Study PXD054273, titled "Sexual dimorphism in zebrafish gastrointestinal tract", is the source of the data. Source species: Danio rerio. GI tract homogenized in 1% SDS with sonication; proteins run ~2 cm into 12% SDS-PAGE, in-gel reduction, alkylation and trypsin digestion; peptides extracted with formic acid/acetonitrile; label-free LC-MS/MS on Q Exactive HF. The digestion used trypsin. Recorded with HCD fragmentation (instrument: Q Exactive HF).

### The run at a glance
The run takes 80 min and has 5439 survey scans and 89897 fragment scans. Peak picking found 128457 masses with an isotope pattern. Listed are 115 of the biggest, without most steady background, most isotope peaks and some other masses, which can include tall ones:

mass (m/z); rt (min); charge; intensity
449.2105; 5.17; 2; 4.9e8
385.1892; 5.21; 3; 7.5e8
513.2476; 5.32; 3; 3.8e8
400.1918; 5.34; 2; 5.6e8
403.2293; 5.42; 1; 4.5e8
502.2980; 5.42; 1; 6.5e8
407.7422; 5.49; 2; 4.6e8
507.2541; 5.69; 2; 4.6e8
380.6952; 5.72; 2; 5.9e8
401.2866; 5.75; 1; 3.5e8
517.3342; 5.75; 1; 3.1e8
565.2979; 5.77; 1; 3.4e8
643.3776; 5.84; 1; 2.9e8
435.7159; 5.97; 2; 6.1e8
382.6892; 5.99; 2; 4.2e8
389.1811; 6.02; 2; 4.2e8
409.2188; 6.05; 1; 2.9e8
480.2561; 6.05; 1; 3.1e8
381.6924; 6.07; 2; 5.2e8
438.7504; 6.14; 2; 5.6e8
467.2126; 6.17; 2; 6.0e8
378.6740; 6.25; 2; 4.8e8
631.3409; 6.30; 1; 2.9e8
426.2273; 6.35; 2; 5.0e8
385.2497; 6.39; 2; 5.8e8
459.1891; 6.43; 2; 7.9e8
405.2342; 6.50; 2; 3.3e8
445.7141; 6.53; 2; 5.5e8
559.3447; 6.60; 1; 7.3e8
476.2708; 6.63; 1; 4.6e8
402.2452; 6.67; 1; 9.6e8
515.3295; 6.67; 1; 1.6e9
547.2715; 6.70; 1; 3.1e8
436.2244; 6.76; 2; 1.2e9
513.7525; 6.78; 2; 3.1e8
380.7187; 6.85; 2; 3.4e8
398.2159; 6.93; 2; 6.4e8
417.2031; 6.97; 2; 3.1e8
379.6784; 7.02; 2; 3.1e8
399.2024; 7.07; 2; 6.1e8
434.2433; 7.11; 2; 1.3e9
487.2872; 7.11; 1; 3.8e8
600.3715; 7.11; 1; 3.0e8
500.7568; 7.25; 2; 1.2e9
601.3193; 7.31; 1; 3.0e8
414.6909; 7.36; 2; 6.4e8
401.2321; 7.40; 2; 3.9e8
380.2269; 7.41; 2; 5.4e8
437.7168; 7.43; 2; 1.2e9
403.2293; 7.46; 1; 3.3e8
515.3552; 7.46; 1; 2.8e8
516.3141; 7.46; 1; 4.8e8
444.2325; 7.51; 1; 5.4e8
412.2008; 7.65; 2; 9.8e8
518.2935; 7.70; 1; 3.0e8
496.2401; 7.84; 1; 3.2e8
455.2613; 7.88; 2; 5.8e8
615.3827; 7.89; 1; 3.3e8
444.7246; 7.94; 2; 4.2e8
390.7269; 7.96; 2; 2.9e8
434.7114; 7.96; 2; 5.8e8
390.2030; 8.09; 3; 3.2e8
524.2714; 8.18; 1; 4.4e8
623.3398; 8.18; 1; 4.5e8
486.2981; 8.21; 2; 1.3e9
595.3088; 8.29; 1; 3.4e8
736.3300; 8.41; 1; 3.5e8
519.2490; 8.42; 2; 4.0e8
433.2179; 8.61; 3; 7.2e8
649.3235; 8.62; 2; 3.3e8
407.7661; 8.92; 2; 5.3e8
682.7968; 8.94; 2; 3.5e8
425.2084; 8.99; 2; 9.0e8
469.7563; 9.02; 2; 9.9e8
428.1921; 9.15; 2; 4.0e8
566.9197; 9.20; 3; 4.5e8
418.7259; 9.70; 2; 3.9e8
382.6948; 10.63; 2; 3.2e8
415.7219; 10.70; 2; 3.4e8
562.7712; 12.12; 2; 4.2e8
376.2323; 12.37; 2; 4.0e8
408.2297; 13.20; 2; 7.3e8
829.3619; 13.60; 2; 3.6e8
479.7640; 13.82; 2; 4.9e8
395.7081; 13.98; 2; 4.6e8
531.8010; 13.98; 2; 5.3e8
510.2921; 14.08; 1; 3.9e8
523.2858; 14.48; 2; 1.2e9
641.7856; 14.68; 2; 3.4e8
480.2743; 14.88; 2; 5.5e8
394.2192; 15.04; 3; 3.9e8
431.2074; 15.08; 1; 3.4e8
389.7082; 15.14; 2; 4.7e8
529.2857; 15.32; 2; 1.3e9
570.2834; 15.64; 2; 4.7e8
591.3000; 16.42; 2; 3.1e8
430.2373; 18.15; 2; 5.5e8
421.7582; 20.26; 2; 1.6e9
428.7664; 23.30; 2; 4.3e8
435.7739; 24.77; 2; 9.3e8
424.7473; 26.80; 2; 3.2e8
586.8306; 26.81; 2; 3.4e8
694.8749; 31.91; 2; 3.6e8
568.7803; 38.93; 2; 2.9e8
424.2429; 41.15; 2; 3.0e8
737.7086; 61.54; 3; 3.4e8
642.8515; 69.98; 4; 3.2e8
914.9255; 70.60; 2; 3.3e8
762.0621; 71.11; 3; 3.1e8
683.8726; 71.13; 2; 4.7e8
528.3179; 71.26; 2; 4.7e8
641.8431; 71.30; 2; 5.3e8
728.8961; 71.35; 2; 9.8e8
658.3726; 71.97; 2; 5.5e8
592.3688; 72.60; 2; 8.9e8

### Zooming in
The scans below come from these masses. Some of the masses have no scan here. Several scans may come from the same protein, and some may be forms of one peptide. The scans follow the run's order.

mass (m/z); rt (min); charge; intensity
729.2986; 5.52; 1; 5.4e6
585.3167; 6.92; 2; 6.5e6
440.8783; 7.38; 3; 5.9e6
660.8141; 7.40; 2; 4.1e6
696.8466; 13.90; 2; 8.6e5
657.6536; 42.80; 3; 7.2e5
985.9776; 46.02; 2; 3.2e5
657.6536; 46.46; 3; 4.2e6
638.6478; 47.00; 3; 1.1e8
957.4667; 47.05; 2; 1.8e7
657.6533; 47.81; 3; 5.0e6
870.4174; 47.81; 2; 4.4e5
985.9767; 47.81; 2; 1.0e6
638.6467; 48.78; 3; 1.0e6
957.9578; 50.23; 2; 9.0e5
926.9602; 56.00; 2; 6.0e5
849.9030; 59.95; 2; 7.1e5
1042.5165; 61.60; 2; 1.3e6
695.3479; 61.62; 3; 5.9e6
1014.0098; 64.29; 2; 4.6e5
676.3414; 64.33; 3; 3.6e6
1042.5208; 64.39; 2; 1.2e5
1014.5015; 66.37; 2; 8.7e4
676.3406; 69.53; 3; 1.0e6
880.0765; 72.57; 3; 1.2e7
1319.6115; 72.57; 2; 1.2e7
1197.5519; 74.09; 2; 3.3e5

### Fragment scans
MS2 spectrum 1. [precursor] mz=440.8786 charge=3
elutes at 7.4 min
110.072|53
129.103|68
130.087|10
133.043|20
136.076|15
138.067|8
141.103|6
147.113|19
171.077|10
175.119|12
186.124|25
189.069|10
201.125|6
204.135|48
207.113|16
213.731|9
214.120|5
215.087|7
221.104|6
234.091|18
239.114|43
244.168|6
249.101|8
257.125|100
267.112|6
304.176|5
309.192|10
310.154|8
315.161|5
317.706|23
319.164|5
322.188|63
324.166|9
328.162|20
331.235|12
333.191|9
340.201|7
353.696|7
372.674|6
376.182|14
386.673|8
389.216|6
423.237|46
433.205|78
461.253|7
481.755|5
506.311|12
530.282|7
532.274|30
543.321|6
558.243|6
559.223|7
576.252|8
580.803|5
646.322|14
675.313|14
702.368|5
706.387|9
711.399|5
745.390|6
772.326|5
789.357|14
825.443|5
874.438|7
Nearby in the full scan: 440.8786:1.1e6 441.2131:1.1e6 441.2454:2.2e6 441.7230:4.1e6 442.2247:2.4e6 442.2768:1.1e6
Marked peaks: 147.113: y1 +K, 204.135: y2 +G, 319.164: y3 +D, 376.182: y4 +G, 433.205: y5 +G, 532.274: y6 +V, 646.322: y7 +N, 745.390: y8 +V, 874.438: y9 +E, 530.282: y11²⁺ +GK, 580.803: y12²⁺ +T, 576.252: b5, 675.313: b6 +V, 789.357: b7 +N, 129.103: y1-H2O, 130.087: y1-NH3, 186.124: y2-H2O, 558.243: b5-H2O, 559.223: b5-NH3, 772.326: b7-NH3, 386.673: b7-NH3²⁺, 133.043: a1, 234.091: a2, 214.120: internal VGG, 328.162: internal NVGG
Assignment: C[Carbamidomethyl]TGKEVNVGGDGK
Est. probability: 99%
Other contenders: none close
From: Alpha-amylase (amy2a, Q6P5J0)

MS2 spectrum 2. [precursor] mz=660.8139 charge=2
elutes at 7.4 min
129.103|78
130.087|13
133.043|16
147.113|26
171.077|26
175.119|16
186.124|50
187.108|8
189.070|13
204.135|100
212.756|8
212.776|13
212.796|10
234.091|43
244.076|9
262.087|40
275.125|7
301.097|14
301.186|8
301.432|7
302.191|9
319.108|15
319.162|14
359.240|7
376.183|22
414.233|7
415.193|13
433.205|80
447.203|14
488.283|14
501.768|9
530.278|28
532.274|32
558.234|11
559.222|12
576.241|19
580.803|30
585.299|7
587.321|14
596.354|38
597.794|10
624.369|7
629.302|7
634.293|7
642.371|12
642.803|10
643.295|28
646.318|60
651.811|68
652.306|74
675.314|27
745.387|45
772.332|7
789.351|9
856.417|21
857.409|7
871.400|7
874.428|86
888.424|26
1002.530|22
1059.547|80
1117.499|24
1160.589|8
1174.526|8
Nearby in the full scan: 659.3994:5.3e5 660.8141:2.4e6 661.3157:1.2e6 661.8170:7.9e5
Same neutral mass as scan 1, at another charge and at about the same time. Recurring here: that scan's y4, y5, y6, y7, y8, y9, y11²⁺ and y12²⁺.
Marked peaks: 147.113: y1 +K, 204.135: y2 +G, 319.162: y3 +D, 376.183: y4 +G, 433.205: y5 +G, 532.274: y6 +V, 646.318: y7 +N, 745.387: y8 +V, 874.428: y9 +E, 1002.530: y10 +K, 501.768: y10²⁺, 1059.547: y11 +G, 530.278: y11²⁺, 1160.589: y12 +T, 580.803: y12²⁺, 262.087: b2 +C[Carbamidomethyl]T, 319.108: b3 +G, 447.203: b4 +K, 576.241: b5 +E, 675.314: b6 +V, 789.351: b7 +N, 888.424: b8 +V, 1117.499: b11 +GGD, 1174.526: b12 +G, 129.103: y1-H2O, 130.087: y1-NH3, 186.124: y2-H2O, 187.108: y2-NH3, 415.193: y5-H2O, 856.417: y9-H2O, 857.409: y9-NH3, 244.076: b2-H2O, 301.097: b3-H2O, 558.234: b5-H2O, 559.222: b5-NH3, 772.332: b7-NH3, 871.400: b8-NH3, 133.043: a1, 234.091: a2, 651.811: precursor-H2O²⁺, 652.306: precursor-NH3²⁺, 414.233: internal GKEV
Assignment: C[Carbamidomethyl]TGKEVNVGGDGK
Est. probability: 99%
Other contenders: none close
From: Alpha-amylase (amy2a, Q6P5J0)

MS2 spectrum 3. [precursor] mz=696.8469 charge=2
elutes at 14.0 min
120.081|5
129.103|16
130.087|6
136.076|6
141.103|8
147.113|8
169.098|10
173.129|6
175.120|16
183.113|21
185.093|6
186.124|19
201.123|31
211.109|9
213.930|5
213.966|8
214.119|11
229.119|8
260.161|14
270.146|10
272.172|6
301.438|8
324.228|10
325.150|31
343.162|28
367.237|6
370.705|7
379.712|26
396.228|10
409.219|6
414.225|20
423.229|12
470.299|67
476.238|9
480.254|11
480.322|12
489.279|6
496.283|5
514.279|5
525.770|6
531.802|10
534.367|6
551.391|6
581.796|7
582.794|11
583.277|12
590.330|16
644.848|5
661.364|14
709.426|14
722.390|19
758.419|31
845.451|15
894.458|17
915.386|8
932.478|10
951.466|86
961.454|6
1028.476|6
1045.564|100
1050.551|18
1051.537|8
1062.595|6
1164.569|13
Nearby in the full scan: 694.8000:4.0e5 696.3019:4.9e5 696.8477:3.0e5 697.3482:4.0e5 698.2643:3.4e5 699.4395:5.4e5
Marked peaks: 175.120: y1 +R, 409.219: y3 +SF, 480.254: y4 +A, 722.390: y6 +GK[Carbamidomethyl], 894.458: y8 +GD, 951.466: y9 +G, 476.238: y9²⁺, 1050.551: y10 +V, 525.770: y10²⁺, 1164.569: y11 +N, 582.794: y11²⁺, 229.119: b2 +EV, 343.162: b3 +N, 211.109: b2-H2O, 325.150: b3-H2O, 201.123: a2, 214.119: internal VGG, 120.081: Imm-F
Assignment: EVNVGGDGK[Carbamidomethyl]ASFR
Est. probability: 70%
Other contenders: none of these 30%
From: Alpha-amylase (amy2a, Q6P5J0), if the peptide is right

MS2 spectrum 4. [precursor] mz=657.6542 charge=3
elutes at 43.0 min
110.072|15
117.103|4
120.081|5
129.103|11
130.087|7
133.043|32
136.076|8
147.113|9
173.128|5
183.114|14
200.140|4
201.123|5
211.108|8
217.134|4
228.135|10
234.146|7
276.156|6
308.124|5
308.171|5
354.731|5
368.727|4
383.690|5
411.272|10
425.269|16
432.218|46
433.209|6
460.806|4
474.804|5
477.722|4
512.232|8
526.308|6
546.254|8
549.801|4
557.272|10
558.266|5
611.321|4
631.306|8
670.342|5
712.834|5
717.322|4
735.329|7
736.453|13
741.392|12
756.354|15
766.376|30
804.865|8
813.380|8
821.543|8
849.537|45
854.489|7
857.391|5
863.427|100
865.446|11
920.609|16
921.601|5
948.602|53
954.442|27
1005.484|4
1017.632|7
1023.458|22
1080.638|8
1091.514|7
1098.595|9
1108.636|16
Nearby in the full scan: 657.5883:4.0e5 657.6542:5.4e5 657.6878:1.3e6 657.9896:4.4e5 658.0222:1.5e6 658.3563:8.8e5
Marked peaks: 147.113: y1 +K, 234.146: y2 +S, 557.272: y5 +HAD, 670.342: y6 +I, 741.392: y7 +A, 854.489: y8 +I, 1098.595: y10 +PF, 549.801: y10²⁺, 201.123: b2 +IS, 129.103: y1-H2O, 130.087: y1-NH3, 756.354: y13-NH3²⁺, 183.114: b2-H2O, 173.128: a2, 110.072: Imm-H, 120.081: Imm-F
Assignment: ISNQEED[Carbamidomethyl]PFIAIHADSK
Est. probability: 30%
Other contenders: ISNQEE[Carbamidomethyl]DPFIAIHADSK 20%; ISNQE[Carbamidomethyl]EDPFIAIHADSK 20%; none of these 30%
Positional isomers that this scan does not fully resolve.
From: Alpha-amylase (amy2a, Q6P5J0), if the peptide is right

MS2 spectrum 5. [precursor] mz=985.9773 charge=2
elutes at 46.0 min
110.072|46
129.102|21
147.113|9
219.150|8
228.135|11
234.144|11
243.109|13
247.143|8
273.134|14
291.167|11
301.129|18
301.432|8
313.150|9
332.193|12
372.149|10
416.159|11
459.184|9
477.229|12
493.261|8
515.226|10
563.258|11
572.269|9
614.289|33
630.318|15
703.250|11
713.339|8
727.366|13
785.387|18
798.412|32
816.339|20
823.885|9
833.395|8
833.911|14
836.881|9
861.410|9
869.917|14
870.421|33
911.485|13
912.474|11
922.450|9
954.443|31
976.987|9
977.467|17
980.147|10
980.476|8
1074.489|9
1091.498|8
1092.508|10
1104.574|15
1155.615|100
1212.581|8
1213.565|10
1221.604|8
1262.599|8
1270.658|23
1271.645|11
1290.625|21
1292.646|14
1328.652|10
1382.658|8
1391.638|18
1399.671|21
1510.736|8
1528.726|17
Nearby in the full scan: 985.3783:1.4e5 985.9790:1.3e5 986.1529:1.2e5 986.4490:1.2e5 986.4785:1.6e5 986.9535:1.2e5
Marked peaks: 147.113: y1 +K, 234.144: y2 +S, 477.229: y4 +AD[Carbamidomethyl], 614.289: y5 +H, 727.366: y6 +I, 798.412: y7 +A, 911.485: y8 +I, 1155.615: y10 +PF, 1270.658: y11 +D, 1399.671: y12 +E, 1528.726: y13 +E, 572.269: b5, 816.339: b7 +ED, 129.102: y1-H2O, 1382.658: y12-NH3, 1510.736: y13-H2O, 977.467: precursor-NH3²⁺, 243.109: internal NQ, 372.149: internal NQE, 459.184: internal SNQE, 110.072: Imm-H
Assignment: ISNQEEDPFIAIHAD[Carbamidomethyl]SK
Est. probability: 65%
Other contenders: ISNQEEDPFIAIH[Carbamidomethyl]ADSK 5%; none of these 30%
Positional isomers that this scan does not fully resolve.
From: Alpha-amylase (amy2a, Q6P5J0), if the peptide is right

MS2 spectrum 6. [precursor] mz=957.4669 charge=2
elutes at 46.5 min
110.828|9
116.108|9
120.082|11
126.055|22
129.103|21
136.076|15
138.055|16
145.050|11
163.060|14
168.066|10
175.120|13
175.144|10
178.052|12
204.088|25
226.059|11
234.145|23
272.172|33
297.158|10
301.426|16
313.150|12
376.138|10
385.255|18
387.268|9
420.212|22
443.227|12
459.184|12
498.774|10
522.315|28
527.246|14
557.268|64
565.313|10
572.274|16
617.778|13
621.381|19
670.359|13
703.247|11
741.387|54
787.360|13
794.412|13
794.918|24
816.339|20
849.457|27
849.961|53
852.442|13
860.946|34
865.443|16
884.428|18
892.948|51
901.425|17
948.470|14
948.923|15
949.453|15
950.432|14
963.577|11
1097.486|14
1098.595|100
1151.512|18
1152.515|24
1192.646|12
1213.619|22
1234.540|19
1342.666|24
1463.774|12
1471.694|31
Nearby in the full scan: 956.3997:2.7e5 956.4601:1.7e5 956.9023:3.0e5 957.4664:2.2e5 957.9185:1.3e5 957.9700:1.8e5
Marked peaks: 234.145: y2 +SK, 420.212: y4 +AD, 557.268: y5 +H, 670.359: y6 +I, 741.387: y7 +A, 1098.595: y10 +PFI, 1213.619: y11 +D, 1342.666: y12 +E, 1471.694: y13 +E, 443.227: b4, 572.274: b5 +E, 816.339: b7 +ED, 884.428: b16²⁺, 129.103: y1-H2O, 297.158: b3-H2O, 948.470: precursor-H2O²⁺, 459.184: internal SNQE, 120.082: Imm-F
Assignment: ISNQEEDPFIAIHADSK
Est. probability: 99%
Other contenders: none close
From: Alpha-amylase (amy2a, Q6P5J0)

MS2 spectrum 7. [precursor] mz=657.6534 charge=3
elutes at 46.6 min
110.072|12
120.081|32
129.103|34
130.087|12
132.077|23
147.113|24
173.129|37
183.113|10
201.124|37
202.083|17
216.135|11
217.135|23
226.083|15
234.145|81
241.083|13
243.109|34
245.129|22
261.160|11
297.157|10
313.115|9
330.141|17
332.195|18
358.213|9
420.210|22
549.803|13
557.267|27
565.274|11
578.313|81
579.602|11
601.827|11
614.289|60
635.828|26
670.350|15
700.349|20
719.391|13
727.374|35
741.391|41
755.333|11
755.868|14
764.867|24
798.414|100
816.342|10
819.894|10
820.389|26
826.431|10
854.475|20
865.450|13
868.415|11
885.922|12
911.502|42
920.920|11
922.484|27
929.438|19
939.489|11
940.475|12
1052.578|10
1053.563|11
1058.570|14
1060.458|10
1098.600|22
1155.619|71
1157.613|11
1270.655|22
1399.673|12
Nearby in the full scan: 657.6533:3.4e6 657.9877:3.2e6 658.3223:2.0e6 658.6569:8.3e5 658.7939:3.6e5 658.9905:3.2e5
Relative to scan 6, the neutral mass is about 57.02 Da heavier. Recurring here: that scan's b7, y2 and y4. Moved by the same mass: scan 6's y5 to 614.289, y6 to 727.374, y7 to 798.414, y10 to 1155.619, y11 to 1270.655.
Marked peaks: 147.113: y1 +K, 234.145: y2 +S, 420.210: y4 +AD, 614.289: y5 +H[Carbamidomethyl], 727.374: y6 +I, 798.414: y7 +A, 911.502: y8 +I, 1058.570: y9 +F, 1155.619: y10 +P, 578.313: y10²⁺, 1270.655: y11 +D, 635.828: y11²⁺, 700.349: y12²⁺ +E, 764.867: y13²⁺ +E, 885.922: y15²⁺ +NQ, 929.438: y16²⁺ +S, 201.124: b2 +IS, 816.342: b7, 1060.458: b9 +PF, 129.103: y1-H2O, 130.087: y1-NH3, 216.135: y2-H2O, 755.868: y13-H2O²⁺, 819.894: y14-H2O²⁺, 820.389: y14-NH3²⁺, 920.920: y16-NH3²⁺, 183.113: b2-H2O, 297.157: b3-H2O, 173.129: a2, 202.083: internal SN, 217.135: internal PF-CO, 243.109: internal NQ, 245.129: internal PF, 261.160: internal FI, 330.141: internal SNQ, 332.195: internal FIA, 358.213: internal PFI, 110.072: Imm-H, 120.081: Imm-F
Assignment: ISNQEEDPFIAIH[Carbamidomethyl]ADSK
Est. probability: 70%
Other contenders: none of these 30%
From: Alpha-amylase (amy2a, Q6P5J0), if the peptide is right

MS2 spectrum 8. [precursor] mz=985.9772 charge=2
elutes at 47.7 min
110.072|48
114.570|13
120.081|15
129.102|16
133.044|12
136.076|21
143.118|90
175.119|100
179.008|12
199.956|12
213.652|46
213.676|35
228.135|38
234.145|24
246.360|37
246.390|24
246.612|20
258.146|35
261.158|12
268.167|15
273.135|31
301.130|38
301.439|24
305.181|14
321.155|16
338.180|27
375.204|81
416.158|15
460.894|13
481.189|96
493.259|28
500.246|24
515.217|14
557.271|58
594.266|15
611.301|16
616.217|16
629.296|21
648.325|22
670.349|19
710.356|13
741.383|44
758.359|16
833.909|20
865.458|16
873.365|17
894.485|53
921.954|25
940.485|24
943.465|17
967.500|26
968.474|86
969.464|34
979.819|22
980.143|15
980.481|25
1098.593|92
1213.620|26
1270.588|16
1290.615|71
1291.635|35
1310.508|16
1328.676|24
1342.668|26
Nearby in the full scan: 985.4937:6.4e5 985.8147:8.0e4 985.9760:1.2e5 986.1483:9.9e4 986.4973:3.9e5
Relative to scan 6, this peptide measures about 57.02 Da heavier. Shared peaks include that scan's y2, y5, y6, y7, y10, y11 and y12. Shifted by that mass: scan 6's b4 to 500.246, b5 to 629.296, b7 to 873.365.
Marked peaks: 234.145: y2 +SK, 557.271: y5 +HAD, 670.349: y6 +I, 741.383: y7 +A, 1098.593: y10 +PFI, 1213.620: y11 +D, 1342.668: y12 +E, 258.146: b2 +[Carbamidomethyl]-IS, 500.246: b4 +NQ, 629.296: b5 +E, 873.365: b7 +ED, 129.102: y1-H2O, 143.118: a1, 110.072: Imm-H, 120.081: Imm-F
Assignment: [Carbamidomethyl]-ISNQEEDPFIAIHADSK
Est. probability: 55%
Other contenders: none of these 45%
From: Alpha-amylase (amy2a, Q6P5J0), if the peptide is right

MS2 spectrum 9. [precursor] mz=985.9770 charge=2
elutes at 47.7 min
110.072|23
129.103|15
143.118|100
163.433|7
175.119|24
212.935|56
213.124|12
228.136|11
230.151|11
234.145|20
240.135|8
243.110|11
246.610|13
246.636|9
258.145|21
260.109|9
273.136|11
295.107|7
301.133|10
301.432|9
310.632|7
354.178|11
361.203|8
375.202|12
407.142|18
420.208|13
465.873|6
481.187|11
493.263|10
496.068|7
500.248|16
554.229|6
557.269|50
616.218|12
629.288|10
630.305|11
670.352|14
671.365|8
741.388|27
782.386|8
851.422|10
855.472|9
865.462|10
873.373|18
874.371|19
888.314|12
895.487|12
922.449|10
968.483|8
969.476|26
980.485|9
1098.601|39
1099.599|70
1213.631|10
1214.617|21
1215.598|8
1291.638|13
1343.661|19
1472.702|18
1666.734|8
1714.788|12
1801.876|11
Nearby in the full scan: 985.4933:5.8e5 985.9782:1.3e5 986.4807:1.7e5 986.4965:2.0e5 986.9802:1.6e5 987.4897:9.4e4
Against scan 6, the neutral mass is about 57.02 Da heavier. Recurring here: that scan's y2, y4, y5, y6, y7, y10 and y11. Shifted by that mass: that scan's b4 to 500.248, b5 to 629.288, b7 to 873.373.
Marked peaks: 234.145: y2 +SK, 420.208: y4 +AD, 557.269: y5 +H, 670.352: y6 +I, 741.388: y7 +A, 1098.601: y10 +PFI, 1213.631: y11 +D, 258.145: b2 +[Carbamidomethyl]-IS, 500.248: b4 +NQ, 629.288: b5 +E, 873.373: b7 +ED, 129.103: y1-H2O, 240.135: b2-H2O, 354.178: b3-H2O, 143.118: a1, 230.151: a2, 110.072: Imm-H, 874.371: b7 iso1
Assignment: [Carbamidomethyl]-ISNQEEDPFIAIHADSK
Est. probability: 70%
Other contenders: none of these 30%
From: Alpha-amylase (amy2a, Q6P5J0), if the peptide is right

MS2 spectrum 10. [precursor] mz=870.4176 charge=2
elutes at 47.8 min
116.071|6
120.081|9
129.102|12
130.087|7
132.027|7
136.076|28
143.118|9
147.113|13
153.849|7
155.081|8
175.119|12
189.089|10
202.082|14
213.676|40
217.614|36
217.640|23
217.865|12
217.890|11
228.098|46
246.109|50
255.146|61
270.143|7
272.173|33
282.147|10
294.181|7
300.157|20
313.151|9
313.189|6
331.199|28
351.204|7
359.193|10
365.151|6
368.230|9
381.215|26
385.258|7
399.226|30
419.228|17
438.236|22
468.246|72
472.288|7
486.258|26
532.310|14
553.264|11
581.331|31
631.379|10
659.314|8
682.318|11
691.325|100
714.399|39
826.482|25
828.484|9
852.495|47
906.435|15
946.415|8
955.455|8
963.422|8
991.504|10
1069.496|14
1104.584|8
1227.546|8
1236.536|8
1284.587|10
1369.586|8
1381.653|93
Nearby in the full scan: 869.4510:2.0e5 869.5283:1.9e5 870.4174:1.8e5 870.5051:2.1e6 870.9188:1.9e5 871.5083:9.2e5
Marked peaks: 147.113: y1 +K, 419.228: y4 +SGQ, 532.310: y5 +I, 631.379: y6 +V, 906.435: y8 +C[Carbamidomethyl]D, 1069.496: y9 +Y, 1284.587: y12 +GGT, 1381.653: y13 +P, 691.325: y13²⁺, 189.089: b2 +ST, 246.109: b3 +G, 359.193: b4 +L, 129.102: y1-H2O, 130.087: y1-NH3, 682.318: y13-H2O²⁺, 228.098: b3-H2O, 438.236: b5-H2O, 331.199: a4, 313.151: internal PGGT, 136.076: Imm-Y
Assignment: STGLPGGTYC[Carbamidomethyl]DVISGQK
Est. probability: 99%
Other contenders: none close
From: Alpha-amylase (amy2a, Q6P5J0)

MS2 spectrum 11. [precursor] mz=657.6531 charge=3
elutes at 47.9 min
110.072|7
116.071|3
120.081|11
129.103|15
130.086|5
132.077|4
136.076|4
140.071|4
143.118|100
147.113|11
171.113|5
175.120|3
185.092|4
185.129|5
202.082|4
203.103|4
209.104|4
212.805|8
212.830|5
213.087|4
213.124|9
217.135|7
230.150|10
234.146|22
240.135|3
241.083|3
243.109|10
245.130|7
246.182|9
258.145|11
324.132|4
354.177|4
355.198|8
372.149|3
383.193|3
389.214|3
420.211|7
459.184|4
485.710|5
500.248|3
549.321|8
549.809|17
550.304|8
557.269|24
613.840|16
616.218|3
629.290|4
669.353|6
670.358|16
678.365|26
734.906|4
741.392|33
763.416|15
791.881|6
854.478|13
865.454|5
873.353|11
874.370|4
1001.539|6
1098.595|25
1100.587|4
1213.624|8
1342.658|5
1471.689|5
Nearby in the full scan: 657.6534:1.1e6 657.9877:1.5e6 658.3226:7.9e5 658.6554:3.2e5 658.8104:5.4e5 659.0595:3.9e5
Against scan 6, the neutral mass is about 57.02 Da heavier. Shared peaks include that scan's y2, y4, y5, y6, y7, y10, y11 and y12. Shifted by that mass: scan 6's b4 to 500.248, b5 to 629.290, b7 to 873.353.
Marked peaks: 147.113: y1 +K, 234.146: y2 +S, 420.211: y4 +AD, 557.269: y5 +H, 670.358: y6 +I, 741.392: y7 +A, 854.478: y8 +I, 1001.539: y9 +F, 1098.595: y10 +P, 549.809: y10²⁺, 1213.624: y11 +D, 1342.658: y12 +E, 171.113: b1 +[Carbamidomethyl]-I, 258.145: b2 +S, 500.248: b4 +NQ, 629.290: b5 +E, 873.353: b7 +ED, 129.103: y1-H2O, 130.086: y1-NH3, 791.881: y14-NH3²⁺, 240.135: b2-H2O, 354.177: b3-H2O, 143.118: a1, 230.150: a2, 185.092: internal DP-CO, 185.129: internal IA, 202.082: internal SN, 209.104: internal HA, 213.087: internal DP, 217.135: internal PF-CO, 243.109: internal NQ, 245.130: internal PF, 324.132: internal HAD, 372.149: internal NQE, 459.184: internal SNQE, 110.072: Imm-H, 120.081: Imm-F
Assignment: [Carbamidomethyl]-ISNQEEDPFIAIHADSK
Est. probability: 85%
Other contenders: none of these 15%
From: Alpha-amylase (amy2a, Q6P5J0)

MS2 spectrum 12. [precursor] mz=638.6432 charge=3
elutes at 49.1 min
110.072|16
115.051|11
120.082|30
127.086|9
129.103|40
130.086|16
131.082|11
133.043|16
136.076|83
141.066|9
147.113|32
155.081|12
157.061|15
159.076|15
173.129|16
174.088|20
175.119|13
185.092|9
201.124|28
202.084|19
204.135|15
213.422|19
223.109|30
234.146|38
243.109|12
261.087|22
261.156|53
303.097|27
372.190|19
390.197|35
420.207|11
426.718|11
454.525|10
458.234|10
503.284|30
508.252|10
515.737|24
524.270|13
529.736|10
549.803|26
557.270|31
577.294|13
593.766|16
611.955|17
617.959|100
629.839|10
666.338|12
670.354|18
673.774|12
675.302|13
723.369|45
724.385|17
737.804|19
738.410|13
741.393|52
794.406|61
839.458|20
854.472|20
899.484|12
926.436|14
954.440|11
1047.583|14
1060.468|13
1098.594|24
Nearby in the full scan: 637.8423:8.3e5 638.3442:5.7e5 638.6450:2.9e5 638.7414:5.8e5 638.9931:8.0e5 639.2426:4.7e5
The same neutral mass as scan 6, at another charge, but 3 min later. Shared peaks include scan 6's y2, y4, y5, y6, y7 and y10.
Marked peaks: 147.113: y1 +K, 234.146: y2 +S, 420.207: y4 +AD, 557.270: y5 +H, 670.354: y6 +I, 741.393: y7 +A, 854.472: y8 +I, 1098.594: y10 +PF, 549.803: y10²⁺, 201.124: b2 +IS, 1060.468: b9, 129.103: y1-H2O, 130.086: y1-NH3, 173.129: a2, 110.072: Imm-H, 120.082: Imm-F
Assignment: ISNQEEDPFIAIHADSK
Est. probability: 90%
Other contenders: none close
From: Alpha-amylase (amy2a, Q6P5J0)

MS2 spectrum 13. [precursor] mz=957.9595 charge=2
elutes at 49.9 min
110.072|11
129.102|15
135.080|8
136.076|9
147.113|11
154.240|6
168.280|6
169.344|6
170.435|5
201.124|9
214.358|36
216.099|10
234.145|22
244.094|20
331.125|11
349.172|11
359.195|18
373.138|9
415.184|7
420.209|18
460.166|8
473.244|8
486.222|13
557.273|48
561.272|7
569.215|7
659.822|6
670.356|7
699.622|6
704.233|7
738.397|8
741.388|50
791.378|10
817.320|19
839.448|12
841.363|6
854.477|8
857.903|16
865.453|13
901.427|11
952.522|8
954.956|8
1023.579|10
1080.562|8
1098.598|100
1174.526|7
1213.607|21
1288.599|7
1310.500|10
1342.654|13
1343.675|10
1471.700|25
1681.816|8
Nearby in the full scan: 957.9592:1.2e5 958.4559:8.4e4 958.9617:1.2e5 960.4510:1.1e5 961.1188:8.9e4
Relative to scan 6, the neutral mass is about 0.99 Da heavier. Shared peaks include scan 6's y4, y5, y6, y7, y10, y11, y12 and y13. Moved by the same mass: scan 6's b7 to 817.320.
Marked peaks: 147.113: y1 +K, 234.145: y2 +S, 349.172: y3 +D, 420.209: y4 +A, 557.273: y5 +H, 670.356: y6 +I, 741.388: y7 +A, 854.477: y8 +I, 1098.598: y10 +PF, 1213.607: y11 +D, 1342.654: y12 +E, 1471.700: y13 +E, 857.903: y15²⁺ +N[Deamidated]Q, 901.427: y16²⁺ +S, 201.124: b2 +IS, 817.320: b7, 1174.526: b10 +PFI, 129.102: y1-H2O, 791.378: y14-H2O²⁺, 216.099: internal N[Deamidated]Q-CO, 244.094: internal N[Deamidated]Q, 331.125: internal SN[Deamidated]Q, 373.138: internal N[Deamidated]QE, 460.166: internal SN[Deamidated]QE, 110.072: Imm-H
Assignment: ISN[Deamidated]QEEDPFIAIHADSK
Est. probability: 75%
Other contenders: ISNQ[Deamidated]EEDPFIAIHADSK 20%
Positional isomers that this scan does not fully resolve.
From: Alpha-amylase (amy2a, Q6P5J0)

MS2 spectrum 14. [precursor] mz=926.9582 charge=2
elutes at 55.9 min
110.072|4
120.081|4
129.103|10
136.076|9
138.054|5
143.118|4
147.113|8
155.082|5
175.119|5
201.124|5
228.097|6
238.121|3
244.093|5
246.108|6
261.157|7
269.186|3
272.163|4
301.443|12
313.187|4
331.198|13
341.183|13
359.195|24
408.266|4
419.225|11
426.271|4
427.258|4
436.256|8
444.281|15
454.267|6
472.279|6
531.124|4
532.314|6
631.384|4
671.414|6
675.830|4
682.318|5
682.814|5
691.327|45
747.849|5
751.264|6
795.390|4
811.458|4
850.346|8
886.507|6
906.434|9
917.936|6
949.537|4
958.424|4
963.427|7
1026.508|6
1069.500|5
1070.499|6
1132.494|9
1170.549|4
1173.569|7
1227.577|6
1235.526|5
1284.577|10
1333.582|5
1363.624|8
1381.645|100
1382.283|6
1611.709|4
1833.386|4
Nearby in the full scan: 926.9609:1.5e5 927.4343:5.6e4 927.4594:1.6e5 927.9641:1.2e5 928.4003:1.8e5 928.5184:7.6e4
Against scan 10, the neutral mass is about 113.08 Da heavier. Shared peaks include scan 10's y4, y5, y6, y8, y9, y12, y13 and y13²⁺. Moved by the same mass: scan 10's b3 to 359.195 (b4 here), b4 to 472.279 (b5 here).
Marked peaks: 147.113: y1 +K, 419.225: y4 +SGQ, 532.314: y5 +I, 631.384: y6 +V, 906.434: y8 +C[Carbamidomethyl]D, 1069.500: y9 +Y, 1170.549: y10 +T, 1227.577: y11 +G, 1284.577: y12 +G, 1381.645: y13 +P, 691.327: y13²⁺, 201.124: b2 +LS, 359.195: b4 +TG, 472.279: b5 +L, 129.103: y1-H2O, 1363.624: y13-H2O, 682.318: y13-H2O²⁺, 682.814: y13-NH3²⁺, 341.183: b4-H2O, 454.267: b5-H2O, 331.198: a4, 444.281: a5, 155.082: internal PG, 228.097: internal STG-H2O, 246.108: internal STG, 272.163: internal TGL, 136.076: Imm-Y, 1070.499: y9 iso1
Assignment: LSTGLPGGTYC[Carbamidomethyl]DVISGQK
Est. probability: 99%
Other contenders: none close
From: Alpha-amylase (amy2a, Q6P5J0)

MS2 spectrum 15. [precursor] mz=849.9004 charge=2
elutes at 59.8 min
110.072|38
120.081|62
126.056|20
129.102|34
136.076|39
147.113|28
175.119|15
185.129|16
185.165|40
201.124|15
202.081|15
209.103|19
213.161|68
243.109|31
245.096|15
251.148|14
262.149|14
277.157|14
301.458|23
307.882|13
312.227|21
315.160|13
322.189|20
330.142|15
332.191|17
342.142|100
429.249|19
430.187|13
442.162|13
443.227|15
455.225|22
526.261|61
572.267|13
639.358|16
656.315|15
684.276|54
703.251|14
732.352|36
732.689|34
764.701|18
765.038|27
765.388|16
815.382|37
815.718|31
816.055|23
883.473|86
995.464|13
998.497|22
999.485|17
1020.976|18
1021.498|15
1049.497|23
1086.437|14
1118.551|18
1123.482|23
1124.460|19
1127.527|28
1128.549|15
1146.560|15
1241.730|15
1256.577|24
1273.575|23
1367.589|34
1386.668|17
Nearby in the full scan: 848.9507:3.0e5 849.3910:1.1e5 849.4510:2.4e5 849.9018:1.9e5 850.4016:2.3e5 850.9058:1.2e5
Compared with scan 12, this peptide measures about 215.12 Da lighter. The peaks in common include scan 12's b2. Moved by the same mass: that scan's y5 to 342.142 (y3 here), y6 to 455.225 (y4 here), y7 to 526.261 (y5 here), y8 to 639.358 (y6 here), y10 to 883.473 (y8 here).
Marked peaks: 342.142: y3 +HAD, 455.225: y4 +I, 526.261: y5 +A, 639.358: y6 +I, 883.473: y8 +PF, 998.497: y9 +D, 1127.527: y10 +E, 1256.577: y11 +E, 201.124: b2 +IS, 315.160: b3 +N, 443.227: b4 +Q, 572.267: b5 +E, 1367.589: y12-NH3, 684.276: b6-NH3, 322.189: internal AIH, 330.142: internal SNQ, 429.249: internal PFIA, 110.072: Imm-H, 120.081: Imm-F
Assignment: ISNQEEDPFIAIHAD
Est. probability: 99%
Other contenders: none close
From: Alpha-amylase (amy2a, Q6P5J0)

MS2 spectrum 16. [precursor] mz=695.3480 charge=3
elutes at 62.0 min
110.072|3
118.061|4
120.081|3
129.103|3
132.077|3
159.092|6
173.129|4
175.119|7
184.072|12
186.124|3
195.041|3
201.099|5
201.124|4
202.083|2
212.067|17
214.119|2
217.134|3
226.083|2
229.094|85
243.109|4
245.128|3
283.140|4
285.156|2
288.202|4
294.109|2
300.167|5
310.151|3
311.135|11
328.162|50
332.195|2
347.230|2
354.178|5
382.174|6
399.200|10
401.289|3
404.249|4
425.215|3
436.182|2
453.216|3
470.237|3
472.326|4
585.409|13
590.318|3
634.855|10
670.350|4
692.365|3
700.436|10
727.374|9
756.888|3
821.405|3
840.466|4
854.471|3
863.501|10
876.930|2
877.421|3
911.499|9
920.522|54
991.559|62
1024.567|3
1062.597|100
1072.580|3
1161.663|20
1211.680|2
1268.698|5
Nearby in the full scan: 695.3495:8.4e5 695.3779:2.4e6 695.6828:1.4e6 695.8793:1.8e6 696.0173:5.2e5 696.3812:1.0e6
Marked peaks: 404.249: y3 +SK[Carbamidomethyl]L, 590.318: y5 +AD, 727.374: y6 +H, 840.466: y7 +I, 911.499: y8 +A, 1024.567: y9 +I, 1268.698: y11 +PF, 634.855: y11²⁺, 692.365: y12²⁺ +D, 756.888: y13²⁺ +E, 821.405: y14²⁺ +E, 201.124: b2 +IS, 876.930: y15-NH3²⁺, 425.215: b4-H2O, 173.129: a2, 110.072: Imm-H, 120.081: Imm-F
Assignment: ISNQEEDPFIAIHADSK[Carbamidomethyl]L
Est. probability: 25%
Other contenders: ISNQEEDPFIAIHAD[Carbamidomethyl]SKL 15%; none of these 60%
Positional isomers that this scan does not fully resolve.
From: Alpha-amylase (amy2a, Q6P5J0), if the peptide is right

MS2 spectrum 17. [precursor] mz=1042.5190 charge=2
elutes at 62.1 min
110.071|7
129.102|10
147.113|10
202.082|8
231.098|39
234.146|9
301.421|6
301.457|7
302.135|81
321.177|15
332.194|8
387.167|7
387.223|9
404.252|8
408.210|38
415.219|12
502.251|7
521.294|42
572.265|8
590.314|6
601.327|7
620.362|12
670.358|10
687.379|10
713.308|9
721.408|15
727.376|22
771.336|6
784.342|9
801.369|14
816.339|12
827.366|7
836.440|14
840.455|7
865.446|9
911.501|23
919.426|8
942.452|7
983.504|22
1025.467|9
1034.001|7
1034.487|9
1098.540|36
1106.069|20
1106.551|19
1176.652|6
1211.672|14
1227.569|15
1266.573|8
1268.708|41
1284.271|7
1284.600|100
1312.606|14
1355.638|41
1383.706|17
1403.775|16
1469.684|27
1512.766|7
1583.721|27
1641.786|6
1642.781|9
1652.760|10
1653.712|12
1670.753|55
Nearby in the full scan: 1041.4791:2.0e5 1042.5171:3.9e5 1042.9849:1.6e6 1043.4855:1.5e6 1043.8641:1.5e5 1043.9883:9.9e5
Against scan 6, this peptide measures about 170.10 Da heavier. The peaks in common include scan 6's b5 and b7. Moved by the same mass: that scan's y2 to 404.252 (y3 here), y4 to 590.314 (y5 here), y5 to 727.376 (y6 here), y6 to 840.455 (y7 here), y7 to 911.501 (y8 here).
Marked peaks: 404.252: y3 +SK[Carbamidomethyl]L, 590.314: y5 +AD, 727.376: y6 +H, 840.455: y7 +I, 911.501: y8 +A, 1268.708: y11 +PFI, 1383.706: y12 +D, 1512.766: y13 +E, 1641.786: y14 +E, 942.452: y16²⁺ +NQ, 572.265: b5, 816.339: b7 +ED, 387.223: y3-NH3, 502.251: y4-NH3, 1227.569: b11-NH3, 1034.001: precursor-NH3²⁺, 110.071: Imm-H, 1642.781: y14 iso1
Assignment: ISNQEEDPFIAIHADSK[Carbamidomethyl]L
Est. probability: 70%
Other contenders: none of these 30%
From: Alpha-amylase (amy2a, Q6P5J0), if the peptide is right

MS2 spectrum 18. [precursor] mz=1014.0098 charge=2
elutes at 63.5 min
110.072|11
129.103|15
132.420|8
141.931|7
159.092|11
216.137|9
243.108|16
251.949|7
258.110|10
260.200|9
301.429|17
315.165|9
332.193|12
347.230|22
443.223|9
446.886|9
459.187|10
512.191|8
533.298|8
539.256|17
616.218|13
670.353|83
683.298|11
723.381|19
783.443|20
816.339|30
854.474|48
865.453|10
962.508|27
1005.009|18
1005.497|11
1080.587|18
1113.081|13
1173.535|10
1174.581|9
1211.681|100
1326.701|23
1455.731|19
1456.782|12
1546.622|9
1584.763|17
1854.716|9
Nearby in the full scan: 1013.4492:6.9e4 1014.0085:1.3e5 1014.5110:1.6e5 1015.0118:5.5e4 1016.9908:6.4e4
Relative to scan 6, this peptide measures about 113.09 Da heavier. The peaks in common include scan 6's b4 and b7. Shifted by that mass: scan 6's y2 to 347.230 (y3 here), y4 to 533.298 (y5 here), y5 to 670.353 (y6 here), y6 to 783.443 (y7 here), y7 to 854.474 (y8 here).
Marked peaks: 260.200: y2 +KL, 347.230: y3 +S, 533.298: y5 +AD, 670.353: y6 +H, 783.443: y7 +I, 854.474: y8 +A, 1211.681: y11 +PFI, 1326.701: y12 +D, 1455.731: y13 +E, 1584.763: y14 +E, 315.165: b3 +ISN, 443.223: b4 +Q, 816.339: b7 +EED, 1173.535: b10 +PFI, 683.298: b6-H2O, 1005.009: precursor-H2O²⁺, 1005.497: precursor-NH3²⁺, 243.108: internal NQ, 258.110: internal QE, 459.187: internal SNQE, 110.072: Imm-H
Assignment: ISNQEEDPFIAIHADSKL
Est. probability: 99%
Other contenders: none close
From: Alpha-amylase (amy2a, Q6P5J0)

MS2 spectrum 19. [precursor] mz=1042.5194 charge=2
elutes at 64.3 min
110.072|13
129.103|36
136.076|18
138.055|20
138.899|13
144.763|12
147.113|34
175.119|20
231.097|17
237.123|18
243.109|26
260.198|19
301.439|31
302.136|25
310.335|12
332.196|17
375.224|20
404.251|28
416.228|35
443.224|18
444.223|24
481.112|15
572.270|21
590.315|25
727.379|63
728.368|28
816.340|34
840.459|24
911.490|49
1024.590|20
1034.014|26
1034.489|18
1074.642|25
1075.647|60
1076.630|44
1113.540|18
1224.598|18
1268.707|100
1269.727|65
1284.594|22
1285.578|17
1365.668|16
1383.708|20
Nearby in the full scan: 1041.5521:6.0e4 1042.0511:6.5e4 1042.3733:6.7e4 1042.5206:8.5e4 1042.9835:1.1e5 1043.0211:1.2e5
Compared with scan 18, this peptide measures about 57.02 Da heavier. Recurring here: scan 18's b4 and b7. Moved by the same mass: scan 18's y3 to 404.251, y5 to 590.315, y6 to 727.379, y7 to 840.459, y8 to 911.490.
Marked peaks: 404.251: y3 +SK[Carbamidomethyl]L, 590.315: y5 +AD, 727.379: y6 +H, 840.459: y7 +I, 911.490: y8 +A, 1024.590: y9 +I, 1268.707: y11 +PF, 1383.708: y12 +D, 443.224: b4, 572.270: b5 +E, 816.340: b7 +ED, 1034.014: precursor-NH3²⁺, 332.196: internal FIA, 110.072: Imm-H
Assignment: ISNQEEDPFIAIHADSK[Carbamidomethyl]L
Est. probability: 55%
Other contenders: ISNQEEDPFIAIHAD[Carbamidomethyl]SKL 10%; none of these 35%
Positional isomers that this scan does not fully resolve.
From: Alpha-amylase (amy2a, Q6P5J0), if the peptide is right

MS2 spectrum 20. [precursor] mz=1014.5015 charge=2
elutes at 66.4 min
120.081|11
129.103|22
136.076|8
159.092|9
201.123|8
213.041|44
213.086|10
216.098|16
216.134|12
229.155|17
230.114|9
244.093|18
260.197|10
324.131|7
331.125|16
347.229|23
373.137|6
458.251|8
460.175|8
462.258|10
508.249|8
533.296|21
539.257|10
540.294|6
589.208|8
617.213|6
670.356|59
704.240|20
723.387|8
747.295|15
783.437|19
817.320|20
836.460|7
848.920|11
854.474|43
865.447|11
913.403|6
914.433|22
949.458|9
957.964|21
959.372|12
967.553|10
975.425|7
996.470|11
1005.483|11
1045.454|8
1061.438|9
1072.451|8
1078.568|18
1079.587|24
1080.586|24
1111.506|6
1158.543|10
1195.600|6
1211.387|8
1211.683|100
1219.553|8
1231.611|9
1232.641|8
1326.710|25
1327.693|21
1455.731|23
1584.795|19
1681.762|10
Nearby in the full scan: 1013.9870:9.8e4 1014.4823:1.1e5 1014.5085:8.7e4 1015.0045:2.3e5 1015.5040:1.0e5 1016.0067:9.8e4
Compared with scan 18, the neutral mass is about 0.98 Da heavier. Recurring here: scan 18's y5, y6, y7, y8, y11, y12, y13 and y14. Moved by the same mass: scan 18's b7 to 817.320.
Marked peaks: 260.197: y2 +KL, 347.229: y3 +S, 462.258: y4 +D, 533.296: y5 +A, 670.356: y6 +H, 783.437: y7 +I, 854.474: y8 +A, 967.553: y9 +I, 1211.683: y11 +PF, 1326.710: y12 +D, 1455.731: y13 +E, 1584.795: y14 +E, 914.433: y16²⁺ +N[Deamidated]Q, 957.964: y17²⁺ +S, 201.123: b2 +IS, 817.320: b7, 1061.438: b9 +PF, 1681.762: b15, 836.460: y8-H2O, 949.458: y17-NH3²⁺, 1005.483: precursor-H2O²⁺, 213.086: internal DP, 216.098: internal N[Deamidated]Q-CO, 216.134: internal SK, 244.093: internal N[Deamidated]Q, 324.131: internal HAD, 331.125: internal SN[Deamidated]Q, 373.137: internal N[Deamidated]QE, 120.081: Imm-F
Assignment: ISN[Deamidated]QEEDPFIAIHADSKL
Est. probability: 75%
Other contenders: ISNQ[Deamidated]EEDPFIAIHADSKL 20%
Positional isomers that this scan does not fully resolve.
From: Alpha-amylase (amy2a, Q6P5J0)

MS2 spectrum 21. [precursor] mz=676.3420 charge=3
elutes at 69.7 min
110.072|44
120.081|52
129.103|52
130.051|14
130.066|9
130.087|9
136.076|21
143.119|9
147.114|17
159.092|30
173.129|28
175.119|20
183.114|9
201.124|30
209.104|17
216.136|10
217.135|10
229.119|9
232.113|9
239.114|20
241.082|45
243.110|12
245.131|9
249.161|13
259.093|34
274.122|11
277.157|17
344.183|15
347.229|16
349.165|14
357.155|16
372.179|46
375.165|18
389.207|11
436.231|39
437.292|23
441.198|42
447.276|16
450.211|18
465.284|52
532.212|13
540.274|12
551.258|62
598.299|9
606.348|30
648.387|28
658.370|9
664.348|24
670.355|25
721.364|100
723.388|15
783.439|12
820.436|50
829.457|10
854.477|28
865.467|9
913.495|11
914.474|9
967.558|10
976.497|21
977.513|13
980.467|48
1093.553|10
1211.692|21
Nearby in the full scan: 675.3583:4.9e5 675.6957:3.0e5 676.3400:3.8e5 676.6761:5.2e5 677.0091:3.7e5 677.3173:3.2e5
The same neutral mass as scan 18, in a different charge state, but 6 min later. Recurring here: scan 18's y3, y6, y7, y8 and y11.
Marked peaks: 347.229: y3 +SKL, 670.355: y6 +HAD, 783.439: y7 +I, 854.477: y8 +A, 967.558: y9 +I, 1211.692: y11 +PF, 606.348: y11²⁺, 201.124: b2 +IS, 183.114: b2-H2O, 173.129: a2, 110.072: Imm-H, 120.081: Imm-F
Assignment: ISNQEEDPFIAIHADSKL
Est. probability: 90%
Other contenders: none close
From: Alpha-amylase (amy2a, Q6P5J0)

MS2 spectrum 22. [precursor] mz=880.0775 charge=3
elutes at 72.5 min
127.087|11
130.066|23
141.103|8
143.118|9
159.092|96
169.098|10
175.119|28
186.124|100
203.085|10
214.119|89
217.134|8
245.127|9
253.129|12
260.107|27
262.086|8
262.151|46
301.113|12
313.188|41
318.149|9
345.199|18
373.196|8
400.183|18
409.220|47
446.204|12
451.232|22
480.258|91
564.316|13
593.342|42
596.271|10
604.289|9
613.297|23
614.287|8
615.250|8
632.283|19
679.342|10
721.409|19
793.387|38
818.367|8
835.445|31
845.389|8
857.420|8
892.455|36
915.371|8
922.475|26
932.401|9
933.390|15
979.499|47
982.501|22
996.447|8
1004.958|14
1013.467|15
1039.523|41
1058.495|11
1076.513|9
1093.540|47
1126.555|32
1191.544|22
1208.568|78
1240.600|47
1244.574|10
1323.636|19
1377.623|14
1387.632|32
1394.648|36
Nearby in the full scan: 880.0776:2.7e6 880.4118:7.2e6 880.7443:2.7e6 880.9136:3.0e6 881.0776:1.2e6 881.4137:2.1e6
Marked peaks: 175.119: y1 +R, 262.151: y2 +S, 409.220: y3 +F, 480.258: y4 +A, 593.342: y5 +I, 835.445: y7 +NQ, 922.475: y8 +S, 979.499: y9 +G, 1093.540: y10 +N, 1208.568: y11 +D, 1394.648: y12 +W, 1013.467: y17²⁺, 214.119: b2 +NV, 313.188: b3 +V, 613.297: b6 +N[Deamidated]GQ, 857.420: b8 +PF, 1058.495: b10 +SN, 1244.574: b11 +W, 245.127: y2-NH3, 1076.513: y10-NH3, 1191.544: y11-NH3, 1377.623: y12-NH3, 1004.958: y17-NH3²⁺, 596.271: b6-NH3, 186.124: a2, 301.113: internal N[Deamidated]GQ, 400.183: internal VN[Deamidated]GQ, 446.204: internal PFSN, 632.283: internal PFSNW, 818.367: internal PFSNWW, 159.092: Imm-W
Assignment: NVVN[Deamidated]GQPFSNWWDNGSNQIAFSR
Est. probability: 95%
Other contenders: none close
From: Alpha-amylase (amy2a, Q6P5J0)

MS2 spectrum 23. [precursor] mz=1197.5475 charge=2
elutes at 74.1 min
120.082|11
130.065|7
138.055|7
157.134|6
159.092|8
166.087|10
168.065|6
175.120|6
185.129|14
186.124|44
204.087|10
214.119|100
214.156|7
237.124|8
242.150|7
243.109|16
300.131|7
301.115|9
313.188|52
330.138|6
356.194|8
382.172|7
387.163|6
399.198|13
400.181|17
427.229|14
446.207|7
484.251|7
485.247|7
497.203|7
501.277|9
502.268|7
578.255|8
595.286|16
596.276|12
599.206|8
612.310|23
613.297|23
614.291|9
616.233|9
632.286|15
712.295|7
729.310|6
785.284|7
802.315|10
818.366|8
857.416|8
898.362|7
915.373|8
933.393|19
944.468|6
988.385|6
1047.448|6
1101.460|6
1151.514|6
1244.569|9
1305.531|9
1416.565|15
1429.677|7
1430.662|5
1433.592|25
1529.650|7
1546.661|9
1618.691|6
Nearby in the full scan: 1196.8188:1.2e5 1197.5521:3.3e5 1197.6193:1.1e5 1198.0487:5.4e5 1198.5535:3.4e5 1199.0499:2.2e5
Marked peaks: 166.087: y1 +F, 237.124: y2 +A, 1151.514: y10, 214.119: b2 +NV, 313.188: b3 +V, 427.229: b4 +N, 484.251: b5 +G, 612.310: b6 +Q, 1429.677: b12, 595.286: b6-NH3, 186.124: a2, 300.131: internal NGQ, 356.194: internal NQI, 387.163: internal GSNQ, 399.198: internal VNGQ, 446.207: internal PFSN, 632.286: internal PFSNW, 818.366: internal PFSNWW, 120.082: Imm-F, 159.092: Imm-W
Assignment: NVVNGQPFSNWWDNGSNQIAF
Est. probability: 90%
Other contenders: none close
From: Alpha-amylase (amy2a, Q6P5J0)

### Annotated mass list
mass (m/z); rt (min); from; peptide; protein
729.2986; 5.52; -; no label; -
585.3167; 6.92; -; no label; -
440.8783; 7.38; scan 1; C[Carbamidomethyl]TGKEVNVGGDGK; amy2a
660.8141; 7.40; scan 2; C[Carbamidomethyl]TGKEVNVGGDGK; amy2a
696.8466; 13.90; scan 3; EVNVGGDGK[Carbamidomethyl]ASFR (uncertain); amy2a, if the peptide is right
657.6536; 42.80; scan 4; ISNQEED[Carbamidomethyl]PFIAIHADSK (only a guess); amy2a, if the peptide is right
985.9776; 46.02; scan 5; ISNQEEDPFIAIHAD[Carbamidomethyl]SK (uncertain); amy2a, if the peptide is right
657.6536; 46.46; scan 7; ISNQEEDPFIAIH[Carbamidomethyl]ADSK (uncertain); amy2a, if the peptide is right
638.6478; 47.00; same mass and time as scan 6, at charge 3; ISNQEEDPFIAIHADSK; amy2a
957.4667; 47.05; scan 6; ISNQEEDPFIAIHADSK; amy2a
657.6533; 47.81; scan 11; [Carbamidomethyl]-ISNQEEDPFIAIHADSK; amy2a
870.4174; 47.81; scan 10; STGLPGGTYC[Carbamidomethyl]DVISGQK; amy2a
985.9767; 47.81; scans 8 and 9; [Carbamidomethyl]-ISNQEEDPFIAIHADSK (uncertain); amy2a, if the peptide is right
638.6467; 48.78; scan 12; ISNQEEDPFIAIHADSK; amy2a
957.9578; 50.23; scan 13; ISN[Deamidated]QEEDPFIAIHADSK (site uncertain); amy2a
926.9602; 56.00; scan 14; LSTGLPGGTYC[Carbamidomethyl]DVISGQK; amy2a
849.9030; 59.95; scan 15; ISNQEEDPFIAIHAD; amy2a
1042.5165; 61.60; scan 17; ISNQEEDPFIAIHADSK[Carbamidomethyl]L (uncertain); amy2a, if the peptide is right
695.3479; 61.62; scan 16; ISNQEEDPFIAIHADSK[Carbamidomethyl]L (only a guess); amy2a, if the peptide is right
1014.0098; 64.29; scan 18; ISNQEEDPFIAIHADSKL; amy2a
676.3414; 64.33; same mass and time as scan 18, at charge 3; ISNQEEDPFIAIHADSKL; amy2a
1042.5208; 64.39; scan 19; ISNQEEDPFIAIHADSK[Carbamidomethyl]L (uncertain); amy2a, if the peptide is right
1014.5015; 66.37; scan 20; ISN[Deamidated]QEEDPFIAIHADSKL (site uncertain); amy2a
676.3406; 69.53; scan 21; ISNQEEDPFIAIHADSKL; amy2a
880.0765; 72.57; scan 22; NVVN[Deamidated]GQPFSNWWDNGSNQIAFSR; amy2a
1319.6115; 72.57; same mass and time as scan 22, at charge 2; NVVN[Deamidated]GQPFSNWWDNGSNQIAFSR; amy2a
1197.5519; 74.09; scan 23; NVVNGQPFSNWWDNGSNQIAF; amy2a

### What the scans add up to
- Scans 1, 2, 6, 10, 11, 12, 13, 14, 15, 18, 20, 21, 22 and 23: 8 peptides of Alpha-amylase (amy2a, Q6P5J0). These scans cover residues 415-437, 456-473, 478-490 and 495-512 of its 512 residues. Scans 3, 4, 5, 7, 8, 9, 16, 17 and 19 may belong here too.